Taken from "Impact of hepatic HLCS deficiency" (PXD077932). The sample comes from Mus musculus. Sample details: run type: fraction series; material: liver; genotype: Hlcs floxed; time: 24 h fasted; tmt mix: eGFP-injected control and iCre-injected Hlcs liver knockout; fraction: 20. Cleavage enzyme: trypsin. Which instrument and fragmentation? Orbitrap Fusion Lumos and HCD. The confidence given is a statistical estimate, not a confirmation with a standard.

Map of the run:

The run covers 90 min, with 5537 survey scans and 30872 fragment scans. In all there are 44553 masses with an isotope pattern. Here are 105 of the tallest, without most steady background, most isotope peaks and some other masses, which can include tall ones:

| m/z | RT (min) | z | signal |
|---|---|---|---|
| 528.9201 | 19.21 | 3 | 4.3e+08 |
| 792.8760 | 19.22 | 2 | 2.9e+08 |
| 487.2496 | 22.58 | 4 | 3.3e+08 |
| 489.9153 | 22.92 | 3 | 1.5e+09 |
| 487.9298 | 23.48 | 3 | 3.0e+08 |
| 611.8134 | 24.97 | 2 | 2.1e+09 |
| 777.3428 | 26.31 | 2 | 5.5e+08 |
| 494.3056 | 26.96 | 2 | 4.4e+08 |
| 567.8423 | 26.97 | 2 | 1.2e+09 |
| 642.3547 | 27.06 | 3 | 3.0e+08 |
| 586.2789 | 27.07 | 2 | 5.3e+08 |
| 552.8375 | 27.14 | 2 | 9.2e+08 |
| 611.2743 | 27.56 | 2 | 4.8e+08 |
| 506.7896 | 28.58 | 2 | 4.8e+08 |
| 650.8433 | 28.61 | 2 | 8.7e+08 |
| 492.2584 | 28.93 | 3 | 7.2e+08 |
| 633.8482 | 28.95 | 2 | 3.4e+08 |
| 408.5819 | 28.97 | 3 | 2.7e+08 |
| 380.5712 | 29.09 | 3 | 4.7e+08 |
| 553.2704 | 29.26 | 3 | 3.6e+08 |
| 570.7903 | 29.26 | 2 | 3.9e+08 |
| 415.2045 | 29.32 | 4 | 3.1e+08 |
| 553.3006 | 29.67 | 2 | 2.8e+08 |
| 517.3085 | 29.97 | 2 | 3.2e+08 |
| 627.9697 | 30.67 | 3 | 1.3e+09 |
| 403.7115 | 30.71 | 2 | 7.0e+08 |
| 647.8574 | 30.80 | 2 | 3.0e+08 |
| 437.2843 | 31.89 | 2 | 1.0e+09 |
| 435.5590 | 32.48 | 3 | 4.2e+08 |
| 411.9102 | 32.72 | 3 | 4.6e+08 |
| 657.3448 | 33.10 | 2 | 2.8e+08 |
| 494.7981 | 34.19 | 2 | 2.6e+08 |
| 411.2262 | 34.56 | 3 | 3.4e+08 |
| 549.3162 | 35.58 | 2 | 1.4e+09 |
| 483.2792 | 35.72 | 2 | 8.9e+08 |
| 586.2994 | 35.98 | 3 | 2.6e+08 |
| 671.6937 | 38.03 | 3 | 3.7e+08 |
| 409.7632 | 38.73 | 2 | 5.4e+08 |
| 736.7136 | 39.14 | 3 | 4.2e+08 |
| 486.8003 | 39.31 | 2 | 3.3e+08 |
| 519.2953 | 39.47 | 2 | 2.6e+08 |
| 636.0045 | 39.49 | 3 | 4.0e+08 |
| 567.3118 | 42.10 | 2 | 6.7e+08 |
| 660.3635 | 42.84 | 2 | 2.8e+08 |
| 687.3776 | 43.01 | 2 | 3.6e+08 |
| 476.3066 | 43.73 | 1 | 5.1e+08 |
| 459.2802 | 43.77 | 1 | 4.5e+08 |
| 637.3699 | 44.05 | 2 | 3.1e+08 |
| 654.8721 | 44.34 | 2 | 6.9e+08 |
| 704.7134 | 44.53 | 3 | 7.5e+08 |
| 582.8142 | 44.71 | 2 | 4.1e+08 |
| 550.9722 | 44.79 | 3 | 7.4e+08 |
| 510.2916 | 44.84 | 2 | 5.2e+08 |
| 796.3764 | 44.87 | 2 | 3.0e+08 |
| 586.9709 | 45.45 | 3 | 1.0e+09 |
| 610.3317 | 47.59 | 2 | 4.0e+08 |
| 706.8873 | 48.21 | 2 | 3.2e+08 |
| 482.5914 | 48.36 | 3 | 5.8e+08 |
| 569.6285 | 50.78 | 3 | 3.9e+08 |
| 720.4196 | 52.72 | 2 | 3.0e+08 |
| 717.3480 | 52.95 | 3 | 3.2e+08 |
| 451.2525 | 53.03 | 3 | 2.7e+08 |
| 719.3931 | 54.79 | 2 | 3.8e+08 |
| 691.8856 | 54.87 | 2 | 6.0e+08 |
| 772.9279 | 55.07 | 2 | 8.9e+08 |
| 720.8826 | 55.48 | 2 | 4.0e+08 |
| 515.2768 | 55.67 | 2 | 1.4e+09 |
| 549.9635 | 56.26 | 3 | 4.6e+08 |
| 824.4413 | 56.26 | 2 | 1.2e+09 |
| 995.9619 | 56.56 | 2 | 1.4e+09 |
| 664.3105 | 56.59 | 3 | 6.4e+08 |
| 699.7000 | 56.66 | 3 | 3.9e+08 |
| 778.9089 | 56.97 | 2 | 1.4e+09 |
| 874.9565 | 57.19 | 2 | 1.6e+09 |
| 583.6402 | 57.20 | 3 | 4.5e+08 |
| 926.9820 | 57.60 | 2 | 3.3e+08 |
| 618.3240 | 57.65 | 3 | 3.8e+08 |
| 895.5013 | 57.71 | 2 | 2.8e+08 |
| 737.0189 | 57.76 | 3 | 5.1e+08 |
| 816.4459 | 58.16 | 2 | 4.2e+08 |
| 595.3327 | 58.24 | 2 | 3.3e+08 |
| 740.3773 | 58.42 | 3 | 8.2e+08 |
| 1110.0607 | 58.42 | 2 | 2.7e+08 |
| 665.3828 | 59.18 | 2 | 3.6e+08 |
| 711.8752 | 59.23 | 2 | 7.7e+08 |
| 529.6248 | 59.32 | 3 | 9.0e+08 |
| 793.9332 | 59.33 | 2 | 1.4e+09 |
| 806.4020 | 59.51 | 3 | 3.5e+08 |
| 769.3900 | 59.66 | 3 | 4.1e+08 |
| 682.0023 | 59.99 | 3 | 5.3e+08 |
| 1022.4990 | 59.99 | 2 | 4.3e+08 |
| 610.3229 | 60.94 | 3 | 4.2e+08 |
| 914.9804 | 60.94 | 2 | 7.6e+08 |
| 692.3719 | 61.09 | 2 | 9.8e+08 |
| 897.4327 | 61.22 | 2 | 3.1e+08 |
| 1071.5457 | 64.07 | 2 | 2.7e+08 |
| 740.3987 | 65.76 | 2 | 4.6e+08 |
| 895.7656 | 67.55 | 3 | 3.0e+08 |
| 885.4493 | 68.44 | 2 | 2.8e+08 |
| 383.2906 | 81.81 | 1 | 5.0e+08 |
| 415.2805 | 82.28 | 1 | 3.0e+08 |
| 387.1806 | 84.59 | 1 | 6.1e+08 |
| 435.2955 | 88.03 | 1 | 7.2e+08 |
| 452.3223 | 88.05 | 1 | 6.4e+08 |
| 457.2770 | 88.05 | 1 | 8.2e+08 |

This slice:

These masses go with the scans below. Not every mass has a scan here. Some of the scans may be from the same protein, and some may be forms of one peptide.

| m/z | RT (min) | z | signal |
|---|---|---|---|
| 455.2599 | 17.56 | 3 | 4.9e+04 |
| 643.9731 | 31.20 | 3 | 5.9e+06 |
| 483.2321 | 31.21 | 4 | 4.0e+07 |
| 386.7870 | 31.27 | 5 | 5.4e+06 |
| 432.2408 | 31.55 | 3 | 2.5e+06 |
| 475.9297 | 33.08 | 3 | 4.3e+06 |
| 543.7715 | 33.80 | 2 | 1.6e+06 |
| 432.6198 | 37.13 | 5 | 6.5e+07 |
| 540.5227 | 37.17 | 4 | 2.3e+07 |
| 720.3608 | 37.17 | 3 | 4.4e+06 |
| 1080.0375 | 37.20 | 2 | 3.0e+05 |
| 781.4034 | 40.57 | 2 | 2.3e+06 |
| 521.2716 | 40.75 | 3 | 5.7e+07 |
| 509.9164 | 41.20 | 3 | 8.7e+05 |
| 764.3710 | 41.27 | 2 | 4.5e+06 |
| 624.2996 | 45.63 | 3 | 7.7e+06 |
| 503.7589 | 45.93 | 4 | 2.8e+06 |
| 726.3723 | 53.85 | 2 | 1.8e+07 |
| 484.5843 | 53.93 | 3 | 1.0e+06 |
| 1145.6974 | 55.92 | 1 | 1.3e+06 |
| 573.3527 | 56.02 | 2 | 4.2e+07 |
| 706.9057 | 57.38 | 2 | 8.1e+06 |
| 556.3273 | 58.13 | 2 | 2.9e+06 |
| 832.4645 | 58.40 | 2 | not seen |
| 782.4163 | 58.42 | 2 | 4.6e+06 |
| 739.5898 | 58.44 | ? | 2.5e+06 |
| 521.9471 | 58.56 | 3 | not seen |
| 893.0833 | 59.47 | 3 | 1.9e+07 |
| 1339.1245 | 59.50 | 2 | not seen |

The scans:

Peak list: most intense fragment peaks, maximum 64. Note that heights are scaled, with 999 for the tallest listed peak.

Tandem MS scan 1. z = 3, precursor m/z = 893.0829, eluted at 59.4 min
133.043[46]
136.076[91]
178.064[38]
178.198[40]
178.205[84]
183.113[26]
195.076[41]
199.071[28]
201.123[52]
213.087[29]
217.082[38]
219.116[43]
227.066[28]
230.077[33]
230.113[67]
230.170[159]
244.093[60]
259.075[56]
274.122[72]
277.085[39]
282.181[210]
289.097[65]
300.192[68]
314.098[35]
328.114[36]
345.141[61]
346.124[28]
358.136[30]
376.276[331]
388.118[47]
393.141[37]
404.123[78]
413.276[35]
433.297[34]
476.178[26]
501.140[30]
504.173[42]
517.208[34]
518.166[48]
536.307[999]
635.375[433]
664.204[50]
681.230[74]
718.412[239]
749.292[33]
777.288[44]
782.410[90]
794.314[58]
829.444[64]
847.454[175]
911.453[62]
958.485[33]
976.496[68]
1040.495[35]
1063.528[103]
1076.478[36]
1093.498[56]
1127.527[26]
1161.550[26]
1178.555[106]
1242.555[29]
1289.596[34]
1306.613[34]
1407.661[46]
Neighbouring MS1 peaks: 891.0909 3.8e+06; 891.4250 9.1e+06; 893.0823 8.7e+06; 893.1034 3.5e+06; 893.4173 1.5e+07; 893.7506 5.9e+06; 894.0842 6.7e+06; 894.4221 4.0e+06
Interpretation: LSVLC[Carbamidomethyl]QDNYLTQDSEEM[Oxidation]VC[Carbamidomethyl]K[TMT6plex]
Assignment confidence: very strong
Identified fragments: 536.307: y2, 635.375: y3, 376.276: y1, 718.412: y4-CH4SO, 282.181: b3-H2O, 847.454: y5-CH4SO, 230.170: tag ion, 1178.555: y8-CH4SO, 1063.528: y7-CH4SO, 136.076: Imm-Y, 782.410: y4, 404.123: internal-C[Carbamidomethyl]QD, 274.122: internal-LC[Carbamidomethyl], 976.496: y6-CH4SO, 300.192: b3, 230.113: internal-TQ, 289.097: internal-C[Carbamidomethyl]Q, 911.453: y5, 345.141: internal-TQD, 244.093: internal-QD, 259.075: internal-EM[Oxidation]-H2O, 1093.498: b9, 201.123: b2, 518.166: internal-C[Carbamidomethyl]QDN, 1407.661: y10-CH4SO, 133.043: Imm-C(cam), 277.085: internal-EM[Oxidation], 217.082: internal-SE, 393.141: internal-DNY, 1076.478: b9-NH3, 328.114: internal-SEE-H2O, 1040.495: y6, 413.276: b4, 517.208: internal-LC[Carbamidomethyl]QD, 1306.613: y9-CH4SO, 230.077: internal-DN, 358.136: internal-QDN, 1242.555: y8, 199.071: internal-SE-H2O, 346.124: internal-SEE, 1127.527: y7, 183.113: b2-H2O

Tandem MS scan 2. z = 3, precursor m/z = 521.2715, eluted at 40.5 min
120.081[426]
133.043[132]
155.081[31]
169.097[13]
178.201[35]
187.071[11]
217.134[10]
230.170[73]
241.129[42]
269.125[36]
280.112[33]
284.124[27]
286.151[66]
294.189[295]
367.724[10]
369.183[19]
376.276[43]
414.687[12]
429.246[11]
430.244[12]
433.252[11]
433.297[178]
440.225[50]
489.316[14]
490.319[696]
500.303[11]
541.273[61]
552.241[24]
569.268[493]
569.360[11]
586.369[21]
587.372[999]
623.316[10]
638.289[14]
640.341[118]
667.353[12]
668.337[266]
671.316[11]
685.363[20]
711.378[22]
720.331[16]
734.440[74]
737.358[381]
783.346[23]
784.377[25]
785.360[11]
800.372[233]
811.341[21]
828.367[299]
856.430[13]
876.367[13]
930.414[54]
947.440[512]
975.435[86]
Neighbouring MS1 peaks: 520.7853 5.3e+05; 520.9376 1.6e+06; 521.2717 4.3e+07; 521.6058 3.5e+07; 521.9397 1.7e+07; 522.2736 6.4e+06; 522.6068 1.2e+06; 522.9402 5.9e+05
Interpretation: REPGEVC[Carbamidomethyl]FPGGK[TMT6plex]
Assignment confidence: very strong
Identified fragments: 587.372: y4, 490.319: y3, 947.440: a8, 569.268: b5, 120.081: Imm-F, 828.367: b7, 294.189: y4++, 668.337: b6, 800.372: a7, 433.297: y2, 133.043: Imm-C(cam), 640.341: a6, 975.435: b8, 734.440: y5, 230.170: tag ion, 286.151: b2, 541.273: a5, 440.225: b4, 376.276: y1, 269.125: b2-NH3, 155.081: internal-PG, 284.124: internal-EPG, 552.241: b5-NH3, 811.341: b7-NH3, 414.687: b7++, 187.071: internal-GE, 569.360: y4-H2O, 367.724: y5++

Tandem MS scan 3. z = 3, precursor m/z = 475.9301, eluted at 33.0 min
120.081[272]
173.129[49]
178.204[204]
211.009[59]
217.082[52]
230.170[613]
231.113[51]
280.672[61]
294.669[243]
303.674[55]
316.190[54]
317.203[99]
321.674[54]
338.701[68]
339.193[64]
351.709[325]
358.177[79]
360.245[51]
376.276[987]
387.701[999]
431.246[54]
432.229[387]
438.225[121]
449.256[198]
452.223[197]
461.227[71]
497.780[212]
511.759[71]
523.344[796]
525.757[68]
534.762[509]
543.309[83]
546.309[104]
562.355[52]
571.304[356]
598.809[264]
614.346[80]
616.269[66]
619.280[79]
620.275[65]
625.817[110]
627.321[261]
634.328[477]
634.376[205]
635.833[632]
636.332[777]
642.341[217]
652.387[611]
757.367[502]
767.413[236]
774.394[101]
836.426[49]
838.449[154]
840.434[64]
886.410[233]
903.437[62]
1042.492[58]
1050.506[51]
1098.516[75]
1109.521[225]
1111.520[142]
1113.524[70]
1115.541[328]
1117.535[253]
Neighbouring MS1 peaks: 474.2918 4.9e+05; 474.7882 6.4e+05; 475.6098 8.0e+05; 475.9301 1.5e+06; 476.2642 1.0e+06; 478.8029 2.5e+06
Interpretation: [TMT6plex]-SDRADEFK[TMT6plex]
Assignment confidence: very strong
Identified fragments: 387.701: b5++, 376.276: y1, 523.344: y2, 230.170: tag ion, 652.387: y3, 757.367: b5-NH3, 432.229: b2, 571.304: b3-NH3, 120.081: Imm-F, 294.669: b3++, 767.413: y4, 886.410: b6-NH3, 642.341: b4-NH3, 497.780: y6++, 634.376: y3-H2O, 452.223: b6++, 838.449: y5, 774.394: b5, 317.203: b1, 525.757: b7++, 903.437: b6, 321.674: b4-NH3++, 1050.506: b7

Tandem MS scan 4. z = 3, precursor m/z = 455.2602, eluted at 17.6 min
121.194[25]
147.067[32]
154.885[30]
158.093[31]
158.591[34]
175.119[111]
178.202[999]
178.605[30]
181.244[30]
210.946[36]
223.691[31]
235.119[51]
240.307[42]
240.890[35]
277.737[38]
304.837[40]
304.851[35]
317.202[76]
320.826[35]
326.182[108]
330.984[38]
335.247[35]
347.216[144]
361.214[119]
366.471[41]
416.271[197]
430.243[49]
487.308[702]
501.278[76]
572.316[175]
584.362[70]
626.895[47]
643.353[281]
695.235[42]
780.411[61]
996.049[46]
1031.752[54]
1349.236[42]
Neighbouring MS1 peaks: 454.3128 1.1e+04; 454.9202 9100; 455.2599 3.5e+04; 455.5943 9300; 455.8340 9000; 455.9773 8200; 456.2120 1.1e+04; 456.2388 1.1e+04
Interpretation: [TMT6plex]-SVAPHAAASPAR
Assignment confidence: very strong
Identified fragments: 487.308: b3, 643.353: y7, 416.271: b2, 572.316: y6, 361.214: b5++, 175.119: y1, 326.182: y3-NH3, 501.278: y5, 317.202: b1, 584.362: b4, 780.411: y8, 235.119: internal-PH, 430.243: y4, 158.093: y1-NH3

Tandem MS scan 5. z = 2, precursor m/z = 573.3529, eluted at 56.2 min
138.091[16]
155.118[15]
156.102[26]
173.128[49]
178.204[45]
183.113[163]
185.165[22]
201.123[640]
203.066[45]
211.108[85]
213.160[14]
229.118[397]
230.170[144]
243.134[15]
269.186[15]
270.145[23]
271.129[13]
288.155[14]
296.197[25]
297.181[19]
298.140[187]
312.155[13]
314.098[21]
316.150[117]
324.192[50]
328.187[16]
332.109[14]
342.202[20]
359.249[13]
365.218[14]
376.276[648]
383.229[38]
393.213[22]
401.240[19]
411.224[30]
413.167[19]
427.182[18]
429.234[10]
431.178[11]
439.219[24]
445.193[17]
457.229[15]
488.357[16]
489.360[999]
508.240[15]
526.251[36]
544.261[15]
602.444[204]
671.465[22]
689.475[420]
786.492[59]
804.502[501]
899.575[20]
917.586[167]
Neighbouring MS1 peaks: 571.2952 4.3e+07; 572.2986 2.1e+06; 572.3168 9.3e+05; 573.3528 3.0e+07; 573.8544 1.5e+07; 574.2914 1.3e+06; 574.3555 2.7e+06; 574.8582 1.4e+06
Interpretation: EVIDSIIK[TMT6plex]
Assignment confidence: very strong
Identified fragments: 489.360: y2, 376.276: y1, 201.123: a2, 804.502: y5, 689.475: y4, 229.118: b2, 602.444: y3, 298.140: internal-IDS-H2O, 917.586: y6, 230.170: tag ion, 316.150: internal-IDS, 211.108: b2-H2O, 786.492: y5-H2O, 324.192: b3-H2O, 203.066: internal-DS, 526.251: b5-H2O, 439.219: b4-H2O, 671.465: y4-H2O, 185.165: internal-VI-CO, 899.575: y6-H2O, 342.202: b3, 328.187: internal-VID, 544.261: b5, 457.229: b4, 213.160: internal-VI, 359.249: y1-NH3, 429.234: a4

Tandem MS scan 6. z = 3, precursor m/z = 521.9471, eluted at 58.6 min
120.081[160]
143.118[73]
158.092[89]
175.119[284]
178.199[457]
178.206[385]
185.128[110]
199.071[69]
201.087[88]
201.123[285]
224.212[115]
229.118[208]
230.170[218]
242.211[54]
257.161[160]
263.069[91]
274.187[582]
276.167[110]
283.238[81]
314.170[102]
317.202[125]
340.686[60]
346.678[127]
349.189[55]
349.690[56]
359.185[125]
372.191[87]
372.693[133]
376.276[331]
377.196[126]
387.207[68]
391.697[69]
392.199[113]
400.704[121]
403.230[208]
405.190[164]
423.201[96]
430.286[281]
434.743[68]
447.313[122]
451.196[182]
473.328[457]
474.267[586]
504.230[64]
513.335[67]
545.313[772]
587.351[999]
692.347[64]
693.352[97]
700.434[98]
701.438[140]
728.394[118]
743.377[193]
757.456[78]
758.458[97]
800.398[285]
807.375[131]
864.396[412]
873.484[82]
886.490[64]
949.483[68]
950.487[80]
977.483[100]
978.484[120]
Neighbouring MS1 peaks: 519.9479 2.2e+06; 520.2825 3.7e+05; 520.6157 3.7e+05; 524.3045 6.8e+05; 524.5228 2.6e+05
Interpretation: [TMT6plex]-SLDM[Oxidation]DGIIAEVR
Assignment confidence: very strong
Identified fragments: 587.351: y5, 545.313: b3, 474.267: y4, 274.187: y2, 864.396: b6, 201.123: internal-LD-CO, 800.398: b6-CH4SO, 175.119: y1, 430.286: b2, 230.170: tag ion, 229.118: internal-LD, 403.230: y3, 743.377: b5-CH4SO, 257.161: y2-NH3, 807.375: b5, 317.202: b1, 978.484: b7 isotope, 185.128: internal-IA, 314.170: internal-IAE, 977.483: b7, 700.434: y6, 263.069: internal-DM[Oxidation], 158.092: y1-NH3, 201.087: internal-AE, 950.487: a7 isotope, 757.456: y7, 949.483: a7, 692.347: b4

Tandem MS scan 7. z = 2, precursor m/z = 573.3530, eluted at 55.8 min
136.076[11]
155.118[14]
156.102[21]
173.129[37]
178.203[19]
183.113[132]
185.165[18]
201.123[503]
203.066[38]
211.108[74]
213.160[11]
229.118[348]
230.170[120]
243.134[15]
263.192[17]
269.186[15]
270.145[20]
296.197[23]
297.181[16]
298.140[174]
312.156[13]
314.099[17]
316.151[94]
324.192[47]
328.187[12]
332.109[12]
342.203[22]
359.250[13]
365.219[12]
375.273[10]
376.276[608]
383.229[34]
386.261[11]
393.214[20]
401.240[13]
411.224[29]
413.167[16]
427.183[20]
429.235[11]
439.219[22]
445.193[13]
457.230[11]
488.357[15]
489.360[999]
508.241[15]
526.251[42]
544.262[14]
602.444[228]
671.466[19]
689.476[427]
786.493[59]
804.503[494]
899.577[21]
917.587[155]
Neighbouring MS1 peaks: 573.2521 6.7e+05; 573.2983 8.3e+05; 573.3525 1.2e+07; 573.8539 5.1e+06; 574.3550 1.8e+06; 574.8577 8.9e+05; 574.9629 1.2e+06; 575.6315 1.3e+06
Same precursor as scan 5 and at about the same time. Shared peaks include that scan's b4, b5, y1, y2, y3, y4, y5 and y6.
Interpretation: EVIDSIIK[TMT6plex]
Assignment confidence: very strong
Identified fragments: 489.360: y2, 376.276: y1, 201.123: a2, 804.503: y5, 689.476: y4, 229.118: b2, 602.444: y3, 298.140: internal-IDS-H2O, 917.587: y6, 230.170: tag ion, 316.151: internal-IDS, 211.108: b2-H2O, 786.493: y5-H2O, 324.192: b3-H2O, 526.251: b5-H2O, 203.066: internal-DS, 439.219: b4-H2O, 342.203: b3, 899.577: y6-H2O, 671.466: y4-H2O, 185.165: internal-VI-CO, 544.262: b5, 359.250: y1-NH3, 328.187: internal-VID, 457.230: b4, 213.160: internal-VI, 429.235: a4

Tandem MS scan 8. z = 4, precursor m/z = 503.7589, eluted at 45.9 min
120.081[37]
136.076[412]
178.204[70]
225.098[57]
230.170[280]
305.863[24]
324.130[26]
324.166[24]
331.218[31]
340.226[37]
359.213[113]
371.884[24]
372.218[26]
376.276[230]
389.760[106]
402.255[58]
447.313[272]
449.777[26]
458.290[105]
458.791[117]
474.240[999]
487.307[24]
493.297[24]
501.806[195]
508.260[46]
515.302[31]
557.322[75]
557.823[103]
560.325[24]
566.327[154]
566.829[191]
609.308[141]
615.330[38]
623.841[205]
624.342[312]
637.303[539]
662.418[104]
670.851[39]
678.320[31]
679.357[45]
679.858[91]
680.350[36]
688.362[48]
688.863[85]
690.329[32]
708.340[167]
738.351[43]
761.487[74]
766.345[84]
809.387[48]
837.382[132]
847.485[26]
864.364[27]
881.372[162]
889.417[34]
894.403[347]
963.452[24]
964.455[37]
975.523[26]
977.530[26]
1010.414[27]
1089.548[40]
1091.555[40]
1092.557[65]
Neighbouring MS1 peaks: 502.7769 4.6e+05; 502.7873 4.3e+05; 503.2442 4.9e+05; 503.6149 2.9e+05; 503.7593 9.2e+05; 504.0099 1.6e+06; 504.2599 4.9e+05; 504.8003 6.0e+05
Interpretation: [TMT6plex]-EDYEDESHVFRK[TMT6plex]
Assignment confidence: very strong
Identified fragments: 474.240: b2, 637.303: b3, 136.076: Imm-Y, 624.342: y8++ isotope, 230.170: tag ion, 376.276: y1, 623.841: y8++, 501.806: y6++, 566.829: y7++ isotope, 881.372: b5, 566.327: y7++, 609.308: a3, 458.791: y5++ isotope, 359.213: b1, 389.760: y4++, 458.290: y5++, 662.418: y3-NH3, 557.823: y7-H2O++ isotope, 766.345: b4, 557.322: y7-H2O++, 761.487: y4-NH3, 225.098: internal-SH, 688.362: y9++, 679.357: y9-H2O++, 738.351: a4, 615.330: y8-NH3++, 340.226: y3++, 120.081: Imm-F, 331.218: a1, 1010.414: b6, 449.777: y5-NH3++, 493.297: y6-NH3++, 305.863: y5+++, 324.166: internal-SHV

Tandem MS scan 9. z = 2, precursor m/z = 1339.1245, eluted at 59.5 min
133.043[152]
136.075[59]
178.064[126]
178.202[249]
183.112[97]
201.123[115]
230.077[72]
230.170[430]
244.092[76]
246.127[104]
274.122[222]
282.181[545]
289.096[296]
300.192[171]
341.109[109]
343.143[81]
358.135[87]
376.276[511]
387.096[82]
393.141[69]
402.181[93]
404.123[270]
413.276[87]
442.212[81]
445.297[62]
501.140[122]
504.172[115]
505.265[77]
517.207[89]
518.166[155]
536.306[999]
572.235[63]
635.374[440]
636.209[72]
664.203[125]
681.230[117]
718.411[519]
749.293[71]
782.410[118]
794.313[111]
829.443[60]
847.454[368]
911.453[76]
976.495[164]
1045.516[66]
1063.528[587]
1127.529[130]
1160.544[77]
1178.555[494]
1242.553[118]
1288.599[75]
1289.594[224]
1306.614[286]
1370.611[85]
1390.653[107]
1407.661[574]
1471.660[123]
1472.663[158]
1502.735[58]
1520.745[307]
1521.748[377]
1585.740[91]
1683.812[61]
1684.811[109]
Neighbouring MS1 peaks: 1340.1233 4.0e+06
Same neutral mass as scan 1, at another charge and at about the same time. The peaks in common include that scan's b4, y1, y2, y3, y4, y5, y7 and y8.
Interpretation: LSVLC[Carbamidomethyl]QDNYLTQDSEEM[Oxidation]VC[Carbamidomethyl]K[TMT6plex]
Assignment confidence: very strong
Identified fragments: 536.306: y2, 1063.528: y7-CH4SO, 1407.661: y10-CH4SO, 282.181: b3-H2O, 718.411: y4-CH4SO, 376.276: y1, 1178.555: y8-CH4SO, 635.374: y3, 230.170: tag ion, 1521.748: y11-CH4SO isotope, 847.454: y5-CH4SO, 1520.745: y11-CH4SO, 1306.614: y9-CH4SO, 404.123: internal-C[Carbamidomethyl]QD, 300.192: b3, 976.495: y6-CH4SO, 1472.663: y10 isotope, 518.166: internal-C[Carbamidomethyl]QDN, 133.043: Imm-C(cam), 1127.529: y7, 1471.660: y10, 782.410: y4, 1242.553: y8, 201.123: b2, 1684.811: y12-CH4SO isotope, 183.112: b2-H2O, 402.181: internal-LC[Carbamidomethyl]Q, 517.207: internal-LC[Carbamidomethyl]QD, 413.276: b4, 358.135: internal-QDN, 1370.611: y9, 911.453: y5, 393.141: internal-DNY, 1683.812: y12-CH4SO, 136.075: Imm-Y

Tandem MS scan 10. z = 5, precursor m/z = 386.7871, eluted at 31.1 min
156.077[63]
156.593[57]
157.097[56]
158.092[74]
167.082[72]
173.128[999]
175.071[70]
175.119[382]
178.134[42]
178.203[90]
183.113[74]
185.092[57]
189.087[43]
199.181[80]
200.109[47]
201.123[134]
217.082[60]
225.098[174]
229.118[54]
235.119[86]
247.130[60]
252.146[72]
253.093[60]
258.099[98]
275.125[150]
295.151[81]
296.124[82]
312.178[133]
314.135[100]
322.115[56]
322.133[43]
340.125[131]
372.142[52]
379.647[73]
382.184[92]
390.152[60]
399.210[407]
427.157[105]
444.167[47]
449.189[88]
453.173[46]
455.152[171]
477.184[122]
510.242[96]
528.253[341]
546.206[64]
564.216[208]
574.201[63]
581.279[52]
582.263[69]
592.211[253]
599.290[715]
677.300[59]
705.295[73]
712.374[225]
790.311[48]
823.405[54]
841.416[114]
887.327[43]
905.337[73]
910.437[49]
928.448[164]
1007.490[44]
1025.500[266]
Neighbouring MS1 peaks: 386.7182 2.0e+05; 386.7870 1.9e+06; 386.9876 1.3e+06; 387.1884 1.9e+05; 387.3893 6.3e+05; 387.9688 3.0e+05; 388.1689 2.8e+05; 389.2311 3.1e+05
Interpretation: SLLDSDHHPSEIAESHR
Assignment confidence: very strong
Identified fragments: 173.128: a2, 599.290: y5, 399.210: y3, 175.119: y1, 528.253: y4, 1025.500: y9, 712.374: y6, 225.098: internal-SH, 455.152: internal-DSDH, 928.448: y8, 275.125: internal-HH, 201.123: b2, 312.178: y2, 340.125: internal-SDH, 477.184: internal-SDHH, 841.416: y7, 314.135: internal-PSE, 510.242: y4-H2O, 382.184: y3-NH3, 235.119: internal-HP, 296.124: internal-PSE-H2O, 295.151: y2-NH3, 183.113: b2-H2O, 158.092: y1-NH3, 167.082: internal-PS-H2O, 582.263: y5-NH3, 253.093: internal-DH, 390.152: internal-DHH, 217.082: internal-SE, 247.130: internal-HH-CO, 156.593: y2++, 185.092: internal-PS, 157.097: internal-PS-CO, 322.115: internal-SDH-H2O, 823.405: y7-H2O, 229.118: internal-LD, 581.279: y5-H2O, 910.437: y8-H2O, 200.109: y3++, 1007.490: y9-H2O, 189.087: internal-SE-CO

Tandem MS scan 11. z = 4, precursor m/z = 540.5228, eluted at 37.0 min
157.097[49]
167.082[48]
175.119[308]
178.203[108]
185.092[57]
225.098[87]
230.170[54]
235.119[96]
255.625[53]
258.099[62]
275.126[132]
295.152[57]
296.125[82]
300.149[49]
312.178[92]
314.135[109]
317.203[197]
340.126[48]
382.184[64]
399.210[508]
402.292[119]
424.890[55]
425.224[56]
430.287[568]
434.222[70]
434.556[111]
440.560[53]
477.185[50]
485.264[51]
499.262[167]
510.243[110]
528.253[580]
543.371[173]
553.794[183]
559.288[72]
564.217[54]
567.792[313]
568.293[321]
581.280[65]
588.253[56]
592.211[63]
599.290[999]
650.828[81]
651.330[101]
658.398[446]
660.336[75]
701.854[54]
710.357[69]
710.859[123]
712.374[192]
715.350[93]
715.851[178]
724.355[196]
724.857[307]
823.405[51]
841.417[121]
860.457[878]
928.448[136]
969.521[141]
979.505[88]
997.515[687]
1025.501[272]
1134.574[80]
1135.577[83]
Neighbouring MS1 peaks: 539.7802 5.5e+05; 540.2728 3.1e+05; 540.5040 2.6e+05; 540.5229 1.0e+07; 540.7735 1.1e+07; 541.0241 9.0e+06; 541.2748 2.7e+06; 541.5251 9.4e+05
Against scan 10, the neutral mass is about 229.16 Da heavier. Recurring here: scan 10's y2, y3, y4, y5, y6, y7, y8 and y9. Moved by the same mass: that scan's b2 to 430.287.
Interpretation: [TMT6plex]-SLLDSDHHPSEIAESHR
Assignment confidence: very strong
Identified fragments: 599.290: y5, 860.457: b6, 997.515: b7, 528.253: y4, 430.287: b2, 399.210: y3, 658.398: b4, 568.293: b8++ isotope, 567.792: b8++, 175.119: y1, 724.857: b11++ isotope, 1025.501: y9, 317.203: b1, 724.355: b11++, 712.374: y6, 543.371: b3, 499.262: b7++, 969.521: a7, 928.448: y8, 275.126: internal-HH, 841.417: y7, 402.292: a2, 510.243: y4-H2O, 314.135: internal-PSE, 651.330: b10-H2O++ isotope, 235.119: internal-HP, 715.350: b11-H2O++, 312.178: y2, 979.505: b7-H2O, 225.098: internal-SH, 1135.577: b8 isotope, 296.125: internal-PSE-H2O, 650.828: b10-H2O++, 1134.574: b8, 581.280: y5-H2O, 382.184: y3-NH3, 295.152: y2-NH3, 185.092: internal-PS, 230.170: tag ion, 255.625: y4-H2O++, 823.405: y7-H2O, 477.185: internal-SDHH, 300.149: y5++, 157.097: internal-PS-CO, 167.082: internal-PS-H2O, 340.126: internal-SDH

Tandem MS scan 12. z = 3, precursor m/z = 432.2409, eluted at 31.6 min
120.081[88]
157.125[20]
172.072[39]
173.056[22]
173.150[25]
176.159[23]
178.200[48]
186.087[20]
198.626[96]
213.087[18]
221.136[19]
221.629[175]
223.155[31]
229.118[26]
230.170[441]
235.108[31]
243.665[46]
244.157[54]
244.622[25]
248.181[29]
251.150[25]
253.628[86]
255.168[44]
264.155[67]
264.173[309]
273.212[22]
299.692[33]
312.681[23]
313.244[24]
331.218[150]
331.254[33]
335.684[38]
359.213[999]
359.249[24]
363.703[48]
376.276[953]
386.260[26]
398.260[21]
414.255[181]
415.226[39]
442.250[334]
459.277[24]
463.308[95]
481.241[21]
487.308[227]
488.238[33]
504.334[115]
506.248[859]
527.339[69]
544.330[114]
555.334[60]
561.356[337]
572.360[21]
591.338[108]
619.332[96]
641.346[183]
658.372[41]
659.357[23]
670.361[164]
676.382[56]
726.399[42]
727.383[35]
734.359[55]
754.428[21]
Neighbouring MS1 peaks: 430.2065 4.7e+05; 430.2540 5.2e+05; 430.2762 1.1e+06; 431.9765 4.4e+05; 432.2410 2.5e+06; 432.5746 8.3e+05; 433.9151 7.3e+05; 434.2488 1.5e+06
Interpretation: [TMT6plex]-EM[Oxidation]LN[Deamidated]GQK[TMT6plex]
Assignment confidence: very strong
Identified fragments: 359.213: b1, 376.276: y1, 506.248: b2, 230.170: tag ion, 561.356: y3, 442.250: b2-CH4SO, 487.308: y2-NH3, 670.361: b4-CH4SO, 331.218: a1, 504.334: y2, 544.330: y3-NH3, 591.338: a3, 619.332: b3, 555.334: b3-CH4SO, 676.382: y4, 734.359: b4, 244.157: y2-NH3++, 658.372: y4-H2O, 727.383: b5-CH4SO, 488.238: b2-H2O, 229.118: internal-LN[Deamidated], 359.249: y1-NH3, 659.357: y4-NH3, 173.056: internal-N[Deamidated]G, 186.087: internal-GQ

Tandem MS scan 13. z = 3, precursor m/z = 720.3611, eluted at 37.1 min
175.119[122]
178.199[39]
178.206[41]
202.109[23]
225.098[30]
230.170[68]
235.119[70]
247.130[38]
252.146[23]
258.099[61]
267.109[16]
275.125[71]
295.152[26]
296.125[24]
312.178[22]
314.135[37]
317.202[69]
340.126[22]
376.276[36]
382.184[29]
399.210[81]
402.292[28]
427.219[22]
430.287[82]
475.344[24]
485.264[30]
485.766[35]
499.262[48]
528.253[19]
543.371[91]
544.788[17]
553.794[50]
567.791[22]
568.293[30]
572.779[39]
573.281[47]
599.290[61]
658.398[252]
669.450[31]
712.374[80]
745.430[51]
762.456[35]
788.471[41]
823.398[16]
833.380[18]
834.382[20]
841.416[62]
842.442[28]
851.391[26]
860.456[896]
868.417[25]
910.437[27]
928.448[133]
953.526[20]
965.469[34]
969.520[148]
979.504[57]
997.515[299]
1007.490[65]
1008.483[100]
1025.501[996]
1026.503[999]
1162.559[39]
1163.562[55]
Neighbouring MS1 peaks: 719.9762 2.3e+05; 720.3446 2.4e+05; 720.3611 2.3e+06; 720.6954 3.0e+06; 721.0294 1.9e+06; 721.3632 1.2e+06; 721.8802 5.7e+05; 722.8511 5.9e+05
The same neutral mass as scan 11, in a different charge state and at about the same time. The peaks in common include that scan's y2, y3, y4, y5, y6, y7, y8 and y9.
Interpretation: [TMT6plex]-SLLDSDHHPSEIAESHR
Assignment confidence: very strong
Identified fragments: 1026.503: y9 isotope, 1025.501: y9, 860.456: b6, 997.515: b7, 658.398: b4, 969.520: a7, 928.448: y8, 175.119: y1, 1008.483: y9-NH3, 543.371: b3, 430.287: b2, 399.210: y3, 712.374: y6, 275.125: internal-HH, 235.119: internal-HP, 317.202: b1, 230.170: tag ion, 1007.490: y9-H2O, 841.416: y7, 599.290: y5, 979.504: b7-H2O, 1163.562: y10 isotope, 745.430: b5, 499.262: b7++, 573.281: y10-H2O++ isotope, 1162.559: y10, 572.779: y10-H2O++, 247.130: internal-HH-CO, 314.135: internal-PSE, 225.098: internal-SH, 568.293: b8++ isotope, 382.184: y3-NH3, 842.442: b6-H2O, 402.292: a2, 910.437: y8-H2O, 295.152: y2-NH3, 296.125: internal-PSE-H2O, 567.791: b8++, 312.178: y2, 340.126: internal-SDH, 427.219: internal-PSEI, 528.253: y4

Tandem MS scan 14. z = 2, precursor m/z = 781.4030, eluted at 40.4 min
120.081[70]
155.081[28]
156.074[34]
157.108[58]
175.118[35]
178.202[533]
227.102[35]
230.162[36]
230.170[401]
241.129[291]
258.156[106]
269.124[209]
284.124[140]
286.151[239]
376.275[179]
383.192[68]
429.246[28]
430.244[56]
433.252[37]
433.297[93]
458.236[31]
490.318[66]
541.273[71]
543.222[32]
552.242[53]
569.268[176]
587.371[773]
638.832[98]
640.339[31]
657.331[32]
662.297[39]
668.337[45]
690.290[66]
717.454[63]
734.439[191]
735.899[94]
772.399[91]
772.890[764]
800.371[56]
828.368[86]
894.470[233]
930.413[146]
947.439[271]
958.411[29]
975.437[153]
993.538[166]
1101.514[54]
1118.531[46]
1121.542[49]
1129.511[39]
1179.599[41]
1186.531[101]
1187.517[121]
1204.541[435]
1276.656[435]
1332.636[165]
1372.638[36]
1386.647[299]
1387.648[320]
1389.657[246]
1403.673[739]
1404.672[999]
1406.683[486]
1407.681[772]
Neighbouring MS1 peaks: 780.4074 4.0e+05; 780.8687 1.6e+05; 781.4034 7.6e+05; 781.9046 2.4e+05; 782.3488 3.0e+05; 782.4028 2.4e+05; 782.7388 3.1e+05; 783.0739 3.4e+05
Same neutral mass as scan 2, at another charge and at about the same time. Recurring here: that scan's b6, b7, b8, y1, y2, y3, y4 and y5.
Interpretation: REPGEVC[Carbamidomethyl]FPGGK[TMT6plex]
Assignment confidence: very strong
Identified fragments: 587.371: y4, 772.890: p-NH3++, 1276.656: y10, 230.170: tag ion, 947.439: a8, 286.151: b2, 894.470: y6, 269.124: b2-NH3, 734.439: y5, 376.275: y1, 569.268: b5, 993.538: y7, 975.437: b8, 284.124: internal-EPG, 258.156: a2, 1186.531: b11, 638.832: y10++, 433.297: y2, 772.399: p-H2O++, 828.368: b7, 541.273: a5, 120.081: Imm-F, 383.192: internal-PGEV, 490.318: y3, 690.290: internal-PGEVC[Carbamidomethyl]F, 800.371: a7, 1101.514: a10, 552.242: b5-NH3, 668.337: b6, 1179.599: y9, 1129.511: b10, 543.222: internal-PGEVC[Carbamidomethyl], 640.339: a6, 958.411: b8-NH3

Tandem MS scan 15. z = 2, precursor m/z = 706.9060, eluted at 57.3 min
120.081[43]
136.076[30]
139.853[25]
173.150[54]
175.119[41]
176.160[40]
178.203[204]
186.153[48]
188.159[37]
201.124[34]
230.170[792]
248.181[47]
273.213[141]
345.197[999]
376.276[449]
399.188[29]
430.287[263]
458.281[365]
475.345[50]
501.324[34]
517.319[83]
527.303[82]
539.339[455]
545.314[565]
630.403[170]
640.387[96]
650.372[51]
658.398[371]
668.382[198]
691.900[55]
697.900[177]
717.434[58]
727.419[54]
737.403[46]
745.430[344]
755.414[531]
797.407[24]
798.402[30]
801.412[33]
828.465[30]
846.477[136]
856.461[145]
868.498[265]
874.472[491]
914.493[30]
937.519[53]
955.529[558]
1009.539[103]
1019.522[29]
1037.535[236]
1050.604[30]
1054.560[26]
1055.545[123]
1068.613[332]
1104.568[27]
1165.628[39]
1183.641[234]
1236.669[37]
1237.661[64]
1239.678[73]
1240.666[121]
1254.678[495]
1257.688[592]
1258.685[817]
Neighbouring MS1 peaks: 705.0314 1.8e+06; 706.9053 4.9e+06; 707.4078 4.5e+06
Interpretation: [TMT6plex]-DISLSEYK[TMT6plex]
Assignment confidence: very strong
Identified fragments: 345.197: b1, 230.170: tag ion, 545.314: b3, 955.529: y6, 755.414: y4, 874.472: b6, 539.339: y2, 376.276: y1, 658.398: b4, 458.281: b2, 745.430: b5, 1068.613: y7, 868.498: y5, 430.287: a2, 1037.535: b7, 668.382: y3, 697.900: p-H2O++, 630.403: a4, 856.461: b6-H2O, 846.477: a6, 1009.539: a7, 640.387: b4-H2O, 517.319: a3, 527.303: b3-H2O, 717.434: a5, 727.419: b5-H2O, 937.519: y6-H2O, 650.372: y3-H2O, 737.403: y4-H2O, 201.124: internal-IS, 1050.604: y7-H2O, 136.076: Imm-Y, 1019.522: b7-H2O

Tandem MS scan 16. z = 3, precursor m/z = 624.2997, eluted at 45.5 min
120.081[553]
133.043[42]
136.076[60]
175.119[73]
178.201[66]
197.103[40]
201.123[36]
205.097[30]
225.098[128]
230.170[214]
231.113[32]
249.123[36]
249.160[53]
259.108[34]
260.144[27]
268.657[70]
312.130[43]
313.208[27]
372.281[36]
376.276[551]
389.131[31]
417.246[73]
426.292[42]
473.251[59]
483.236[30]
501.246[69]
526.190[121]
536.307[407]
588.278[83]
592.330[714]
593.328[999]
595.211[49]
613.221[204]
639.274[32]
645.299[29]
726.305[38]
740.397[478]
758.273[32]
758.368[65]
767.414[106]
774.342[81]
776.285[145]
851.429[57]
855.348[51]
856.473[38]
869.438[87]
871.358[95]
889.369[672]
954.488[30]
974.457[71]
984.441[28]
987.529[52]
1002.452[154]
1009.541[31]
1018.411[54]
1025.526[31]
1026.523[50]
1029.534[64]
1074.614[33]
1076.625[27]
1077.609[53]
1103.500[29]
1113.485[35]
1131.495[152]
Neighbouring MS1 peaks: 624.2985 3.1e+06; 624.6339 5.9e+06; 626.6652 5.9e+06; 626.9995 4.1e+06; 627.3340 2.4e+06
Interpretation: IYSHSGEDIEFGC[Carbamidomethyl]K[TMT6plex]
Assignment confidence: very strong
Identified fragments: 593.328: y3, 889.369: b8, 120.081: Imm-F, 376.276: y1, 740.397: y4, 536.307: y2, 230.170: tag ion, 1002.452: b9, 1131.495: b10, 225.098: internal-SH, 871.358: b8-H2O, 869.438: y5, 588.278: b5, 774.342: b7, 974.457: a9, 268.657: y2++, 501.246: b4, 136.076: Imm-Y, 473.251: a4, 851.429: y5-H2O, 249.160: a2, 312.130: internal-SHS, 133.043: Imm-C(cam), 197.103: internal-SH-CO, 1113.485: b10-H2O, 389.131: internal-SGED, 483.236: b4-H2O, 205.097: internal-FG, 1103.500: a10, 645.299: b6, 984.441: b9-H2O, 260.144: y2-NH3++

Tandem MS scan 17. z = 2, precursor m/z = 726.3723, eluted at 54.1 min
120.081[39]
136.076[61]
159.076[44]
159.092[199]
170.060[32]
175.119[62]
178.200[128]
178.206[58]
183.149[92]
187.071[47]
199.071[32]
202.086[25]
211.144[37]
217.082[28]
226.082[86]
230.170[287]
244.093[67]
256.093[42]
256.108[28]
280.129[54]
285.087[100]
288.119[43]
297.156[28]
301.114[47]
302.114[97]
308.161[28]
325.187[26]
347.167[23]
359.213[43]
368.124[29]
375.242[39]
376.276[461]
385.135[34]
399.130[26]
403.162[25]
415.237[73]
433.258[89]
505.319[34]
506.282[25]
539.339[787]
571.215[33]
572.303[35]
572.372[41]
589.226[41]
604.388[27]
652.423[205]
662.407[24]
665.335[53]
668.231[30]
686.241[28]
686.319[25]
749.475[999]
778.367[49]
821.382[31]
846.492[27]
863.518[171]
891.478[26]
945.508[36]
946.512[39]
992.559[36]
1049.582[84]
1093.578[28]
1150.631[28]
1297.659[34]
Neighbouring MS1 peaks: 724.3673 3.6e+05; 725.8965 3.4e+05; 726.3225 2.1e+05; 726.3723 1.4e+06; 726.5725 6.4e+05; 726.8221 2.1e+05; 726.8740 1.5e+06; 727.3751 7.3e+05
Interpretation: WDTGENPIYK[TMT6plex]
Assignment confidence: very strong
Identified fragments: 749.475: y4, 539.339: y2, 376.276: y1, 230.170: tag ion, 652.423: y3, 159.092: Imm-W, 863.518: y5, 302.114: b2, 183.149: internal-PI-CO, 226.082: internal-EN-H2O, 1049.582: y7, 244.093: internal-EN, 136.076: Imm-Y, 301.114: internal-GEN, 187.071: internal-GE, 159.076: internal-TG, 288.119: internal-TGE, 589.226: b5, 211.144: internal-PI, 992.559: y6, 571.215: b5-H2O, 199.071: internal-DT-H2O, 686.241: b6-NH3, 217.082: internal-DT, 1150.631: y8, 846.492: y5-NH3, 325.187: internal-NPI, 403.162: b3

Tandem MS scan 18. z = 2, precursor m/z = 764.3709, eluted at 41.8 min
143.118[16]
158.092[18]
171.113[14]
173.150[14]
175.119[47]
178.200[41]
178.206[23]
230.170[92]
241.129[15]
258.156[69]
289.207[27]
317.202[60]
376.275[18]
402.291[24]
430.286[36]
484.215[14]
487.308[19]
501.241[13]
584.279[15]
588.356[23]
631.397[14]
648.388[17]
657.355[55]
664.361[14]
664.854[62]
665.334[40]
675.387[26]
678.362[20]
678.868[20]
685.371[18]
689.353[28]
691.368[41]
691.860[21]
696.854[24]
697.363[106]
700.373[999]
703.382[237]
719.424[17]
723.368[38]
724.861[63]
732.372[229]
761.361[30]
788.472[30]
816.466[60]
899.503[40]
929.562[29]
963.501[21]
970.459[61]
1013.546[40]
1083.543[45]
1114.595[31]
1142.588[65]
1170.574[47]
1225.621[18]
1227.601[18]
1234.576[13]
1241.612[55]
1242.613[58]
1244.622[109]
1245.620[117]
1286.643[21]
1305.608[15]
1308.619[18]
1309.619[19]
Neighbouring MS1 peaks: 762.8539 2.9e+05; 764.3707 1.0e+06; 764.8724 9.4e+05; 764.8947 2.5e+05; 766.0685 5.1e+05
Interpretation: [TMT6plex]-SLGTDLM[Oxidation]NEM[Oxidation]R
Assignment confidence: very strong
Identified fragments: 703.382: b5, 732.372: p-CH4SO++, 230.170: tag ion, 258.156: y2-CH4SO, 1142.588: b9-CH4SO, 816.466: b6, 317.202: b1, 175.119: y1, 1013.546: b8-CH4SO, 899.503: b7-CH4SO, 430.286: b2, 761.361: y6-CH4SO, 788.472: a6, 289.207: a1, 675.387: a5, 402.291: a2, 588.356: b4, 963.501: b7, 487.308: b3, 158.092: y1-NH3, 685.371: b5-H2O, 501.241: y4-CH4SO

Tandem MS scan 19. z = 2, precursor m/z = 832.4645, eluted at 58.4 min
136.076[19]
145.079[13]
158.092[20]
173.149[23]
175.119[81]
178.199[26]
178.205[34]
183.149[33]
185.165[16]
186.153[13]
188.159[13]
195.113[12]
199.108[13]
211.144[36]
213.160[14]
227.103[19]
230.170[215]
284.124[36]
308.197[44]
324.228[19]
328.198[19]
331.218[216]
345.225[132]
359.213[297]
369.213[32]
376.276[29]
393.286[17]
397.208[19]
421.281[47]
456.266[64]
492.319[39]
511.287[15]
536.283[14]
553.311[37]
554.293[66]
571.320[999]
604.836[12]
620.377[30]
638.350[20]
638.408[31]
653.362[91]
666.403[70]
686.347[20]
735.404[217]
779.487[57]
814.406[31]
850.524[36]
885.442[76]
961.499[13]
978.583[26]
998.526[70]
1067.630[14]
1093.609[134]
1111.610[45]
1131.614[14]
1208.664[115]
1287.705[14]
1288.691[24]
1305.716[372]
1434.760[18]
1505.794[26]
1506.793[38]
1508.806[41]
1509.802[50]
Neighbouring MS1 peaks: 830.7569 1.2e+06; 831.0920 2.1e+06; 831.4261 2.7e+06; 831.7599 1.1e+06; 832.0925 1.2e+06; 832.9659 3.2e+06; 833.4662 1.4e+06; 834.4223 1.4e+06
Interpretation: [TMT6plex]-EPPLLAQDPEGIR
Assignment confidence: very strong
Identified fragments: 571.320: y5, 1305.716: y12, 359.213: b1, 331.218: a1, 230.170: tag ion, 1093.609: b8, 345.225: y3, 1208.664: y11, 653.362: y12++, 175.119: y1, 885.442: y8, 666.403: b4, 998.526: y9, 554.293: y5-NH3, 456.266: b2, 779.487: b5, 421.281: internal-PPLL, 1111.610: y10, 308.197: internal-PPL, 492.319: internal-PPLLA, 850.524: b6, 211.144: internal-PL, 284.124: internal-PEG, 183.149: internal-PL-CO, 814.406: y7, 638.408: a4, 620.377: internal-PPLLAQ, 978.583: b7, 1288.691: y12-NH3, 638.350: internal-PLLAQD, 158.092: y1-NH3, 686.347: y6, 328.198: y3-NH3, 227.103: internal-PE, 397.208: internal-PEGI, 324.228: internal-PLL, 1287.705: y12-H2O, 199.108: internal-PE-CO, 604.836: y11++, 195.113: internal-PP

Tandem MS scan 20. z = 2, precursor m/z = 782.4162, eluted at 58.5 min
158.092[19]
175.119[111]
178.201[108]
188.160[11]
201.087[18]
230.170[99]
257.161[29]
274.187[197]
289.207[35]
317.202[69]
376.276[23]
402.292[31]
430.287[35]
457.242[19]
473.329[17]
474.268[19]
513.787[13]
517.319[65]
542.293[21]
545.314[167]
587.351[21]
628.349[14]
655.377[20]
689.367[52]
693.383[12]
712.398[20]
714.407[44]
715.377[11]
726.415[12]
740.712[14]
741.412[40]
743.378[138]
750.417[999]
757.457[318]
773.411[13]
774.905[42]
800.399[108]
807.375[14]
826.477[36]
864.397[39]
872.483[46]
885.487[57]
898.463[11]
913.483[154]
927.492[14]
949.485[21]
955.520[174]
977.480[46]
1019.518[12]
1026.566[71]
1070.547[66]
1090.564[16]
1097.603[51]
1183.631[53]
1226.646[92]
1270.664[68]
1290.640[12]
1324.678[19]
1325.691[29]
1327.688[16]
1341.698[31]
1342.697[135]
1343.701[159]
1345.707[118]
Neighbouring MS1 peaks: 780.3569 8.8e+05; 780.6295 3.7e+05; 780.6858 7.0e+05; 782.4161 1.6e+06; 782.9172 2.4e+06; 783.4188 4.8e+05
Same neutral mass as scan 6, at another charge and at about the same time. Recurring here: that scan's b5, b6, b7, y1, y2, y4, y5 and y7.
Interpretation: [TMT6plex]-SLDM[Oxidation]DGIIAEVR
Assignment confidence: very strong
Identified fragments: 750.417: p-CH4SO++, 757.457: y7, 274.187: y2, 955.520: y9-CH4SO, 545.314: b3, 913.483: b7-CH4SO, 743.378: b5-CH4SO, 175.119: y1, 800.399: b6-CH4SO, 230.170: tag ion, 1226.646: b10-CH4SO, 1026.566: b8-CH4SO, 317.202: b1, 1070.547: y10-CH4SO, 517.319: a3, 1183.631: y11-CH4SO, 1097.603: b9-CH4SO, 872.483: y8, 977.480: b7, 864.397: b6, 430.287: b2, 289.207: a1, 402.292: a2, 257.161: y2-NH3, 949.485: a7, 587.351: y5, 474.268: y4, 457.242: y4-NH3, 158.092: y1-NH3, 1090.564: b8, 807.375: b5, 628.349: b4-CH4SO, 773.411: p-H2O++, 1290.640: b10, 1019.518: y9

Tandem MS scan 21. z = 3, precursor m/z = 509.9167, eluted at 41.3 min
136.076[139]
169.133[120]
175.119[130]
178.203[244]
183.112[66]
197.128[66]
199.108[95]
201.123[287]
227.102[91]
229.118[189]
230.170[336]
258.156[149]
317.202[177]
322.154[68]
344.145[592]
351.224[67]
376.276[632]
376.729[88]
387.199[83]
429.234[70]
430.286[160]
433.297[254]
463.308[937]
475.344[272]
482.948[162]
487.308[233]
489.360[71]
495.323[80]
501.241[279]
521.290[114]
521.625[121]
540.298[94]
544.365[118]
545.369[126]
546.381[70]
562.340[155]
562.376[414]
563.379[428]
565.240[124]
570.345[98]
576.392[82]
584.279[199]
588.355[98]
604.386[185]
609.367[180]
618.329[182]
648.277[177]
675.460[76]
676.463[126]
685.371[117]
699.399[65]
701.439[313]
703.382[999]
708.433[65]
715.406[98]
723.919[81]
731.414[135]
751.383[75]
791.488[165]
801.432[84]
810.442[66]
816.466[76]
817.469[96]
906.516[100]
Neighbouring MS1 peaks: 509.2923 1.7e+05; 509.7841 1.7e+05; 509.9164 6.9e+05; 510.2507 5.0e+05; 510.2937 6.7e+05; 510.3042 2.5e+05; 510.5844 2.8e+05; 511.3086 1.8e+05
Same neutral mass as scan 18, at another charge. Recurring here: that scan's b1, b2, b3, b4, b5, b6 and y1.
Interpretation: [TMT6plex]-SLGTDLM[Oxidation]NEM[Oxidation]R
Assignment confidence: very strong
Identified fragments: 703.382: b5, 230.170: tag ion, 501.241: y4-CH4SO, 487.308: b3, 317.202: b1, 648.277: y5-CH4SO, 430.286: b2, 258.156: y2-CH4SO, 175.119: y1, 565.240: y4, 685.371: b5-H2O, 570.345: b4-H2O, 588.355: b4, 387.199: y3-CH4SO, 816.466: b6, 322.154: y2

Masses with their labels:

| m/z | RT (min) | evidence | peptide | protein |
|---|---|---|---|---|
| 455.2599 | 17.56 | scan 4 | [TMT6plex]-SVAPHAAASPAR | Apoa5 |
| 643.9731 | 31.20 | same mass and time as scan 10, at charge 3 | SLLDSDHHPSEIAESHR | Hal |
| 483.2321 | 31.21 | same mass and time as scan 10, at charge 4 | SLLDSDHHPSEIAESHR | Hal |
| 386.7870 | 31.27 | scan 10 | SLLDSDHHPSEIAESHR | Hal |
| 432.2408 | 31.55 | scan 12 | [TMT6plex]-EM[Oxidation]LN[Deamidated]GQK[TMT6plex] | Gpd1 |
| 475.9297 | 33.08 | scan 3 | [TMT6plex]-SDRADEFK[TMT6plex] | Prdx1 |
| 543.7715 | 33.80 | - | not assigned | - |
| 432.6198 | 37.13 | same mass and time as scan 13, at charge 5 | [TMT6plex]-SLLDSDHHPSEIAESHR | Hal |
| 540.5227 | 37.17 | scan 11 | [TMT6plex]-SLLDSDHHPSEIAESHR | Hal |
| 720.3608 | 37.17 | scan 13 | [TMT6plex]-SLLDSDHHPSEIAESHR | Hal |
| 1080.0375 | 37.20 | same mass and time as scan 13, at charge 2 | [TMT6plex]-SLLDSDHHPSEIAESHR | Hal |
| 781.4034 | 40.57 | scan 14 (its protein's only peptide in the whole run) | REPGEVC[Carbamidomethyl]FPGGK[TMT6plex] | Nudt7 (rests on one peptide) |
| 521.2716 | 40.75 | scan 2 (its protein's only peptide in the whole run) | REPGEVC[Carbamidomethyl]FPGGK[TMT6plex] | Nudt7 (rests on one peptide) |
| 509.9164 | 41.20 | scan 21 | [TMT6plex]-SLGTDLM[Oxidation]NEM[Oxidation]R | Itgb1 |
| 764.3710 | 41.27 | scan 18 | [TMT6plex]-SLGTDLM[Oxidation]NEM[Oxidation]R | Itgb1 |
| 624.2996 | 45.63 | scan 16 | IYSHSGEDIEFGC[Carbamidomethyl]K[TMT6plex] | Cfh |
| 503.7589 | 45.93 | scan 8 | [TMT6plex]-EDYEDESHVFRK[TMT6plex] | Habp4 |
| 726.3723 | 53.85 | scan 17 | WDTGENPIYK[TMT6plex] | Itgb1 |
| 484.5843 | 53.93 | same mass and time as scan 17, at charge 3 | WDTGENPIYK[TMT6plex] | Itgb1 |
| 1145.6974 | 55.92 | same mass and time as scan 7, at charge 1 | EVIDSIIK[TMT6plex] | Hal |
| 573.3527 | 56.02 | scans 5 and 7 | EVIDSIIK[TMT6plex] | Hal |
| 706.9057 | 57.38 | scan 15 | [TMT6plex]-DISLSEYK[TMT6plex] | Prdx1 |
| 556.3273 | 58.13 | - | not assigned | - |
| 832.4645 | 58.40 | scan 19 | [TMT6plex]-EPPLLAQDPEGIR | Apoa5 |
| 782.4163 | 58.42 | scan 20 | [TMT6plex]-SLDM[Oxidation]DGIIAEVR | Krt8 (or a close relative) |
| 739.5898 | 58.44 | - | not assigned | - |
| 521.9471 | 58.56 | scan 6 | [TMT6plex]-SLDM[Oxidation]DGIIAEVR | Krt8 (or a close relative) |
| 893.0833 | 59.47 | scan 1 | LSVLC[Carbamidomethyl]QDNYLTQDSEEM[Oxidation]VC[Carbamidomethyl]K[TMT6plex] | Cfh |
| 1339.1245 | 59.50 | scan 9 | LSVLC[Carbamidomethyl]QDNYLTQDSEEM[Oxidation]VC[Carbamidomethyl]K[TMT6plex] | Cfh |

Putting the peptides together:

- Scans 1, 9 and 16: 2 peptides of Complement factor H (Cfh, P06909). These scans cover residues 832-851 and 1194-1207 of its 1234 residues.
- Scans 3 and 15: 2 peptides of Peroxiredoxin-1 (Prdx1, P35700). These scans cover residues 28-35 and 60-67 of its 199 residues.
- Scans 4 and 19: 2 peptides of Apolipoprotein A-V (Apoa5, Q8C7G5). These scans cover residues 76-88 and 207-218 of its 368 residues.
- Scans 5, 7, 10, 11 and 13: 2 peptides of Histidine ammonia-lyase (Hal, P35492). These scans cover residues 151-158 and 370-386 of its 657 residues.
- Scans 17, 18 and 21: 2 peptides of Integrin beta-1 (Itgb1, P09055). These scans cover residues 164-174 and 775-784 of its 798 residues.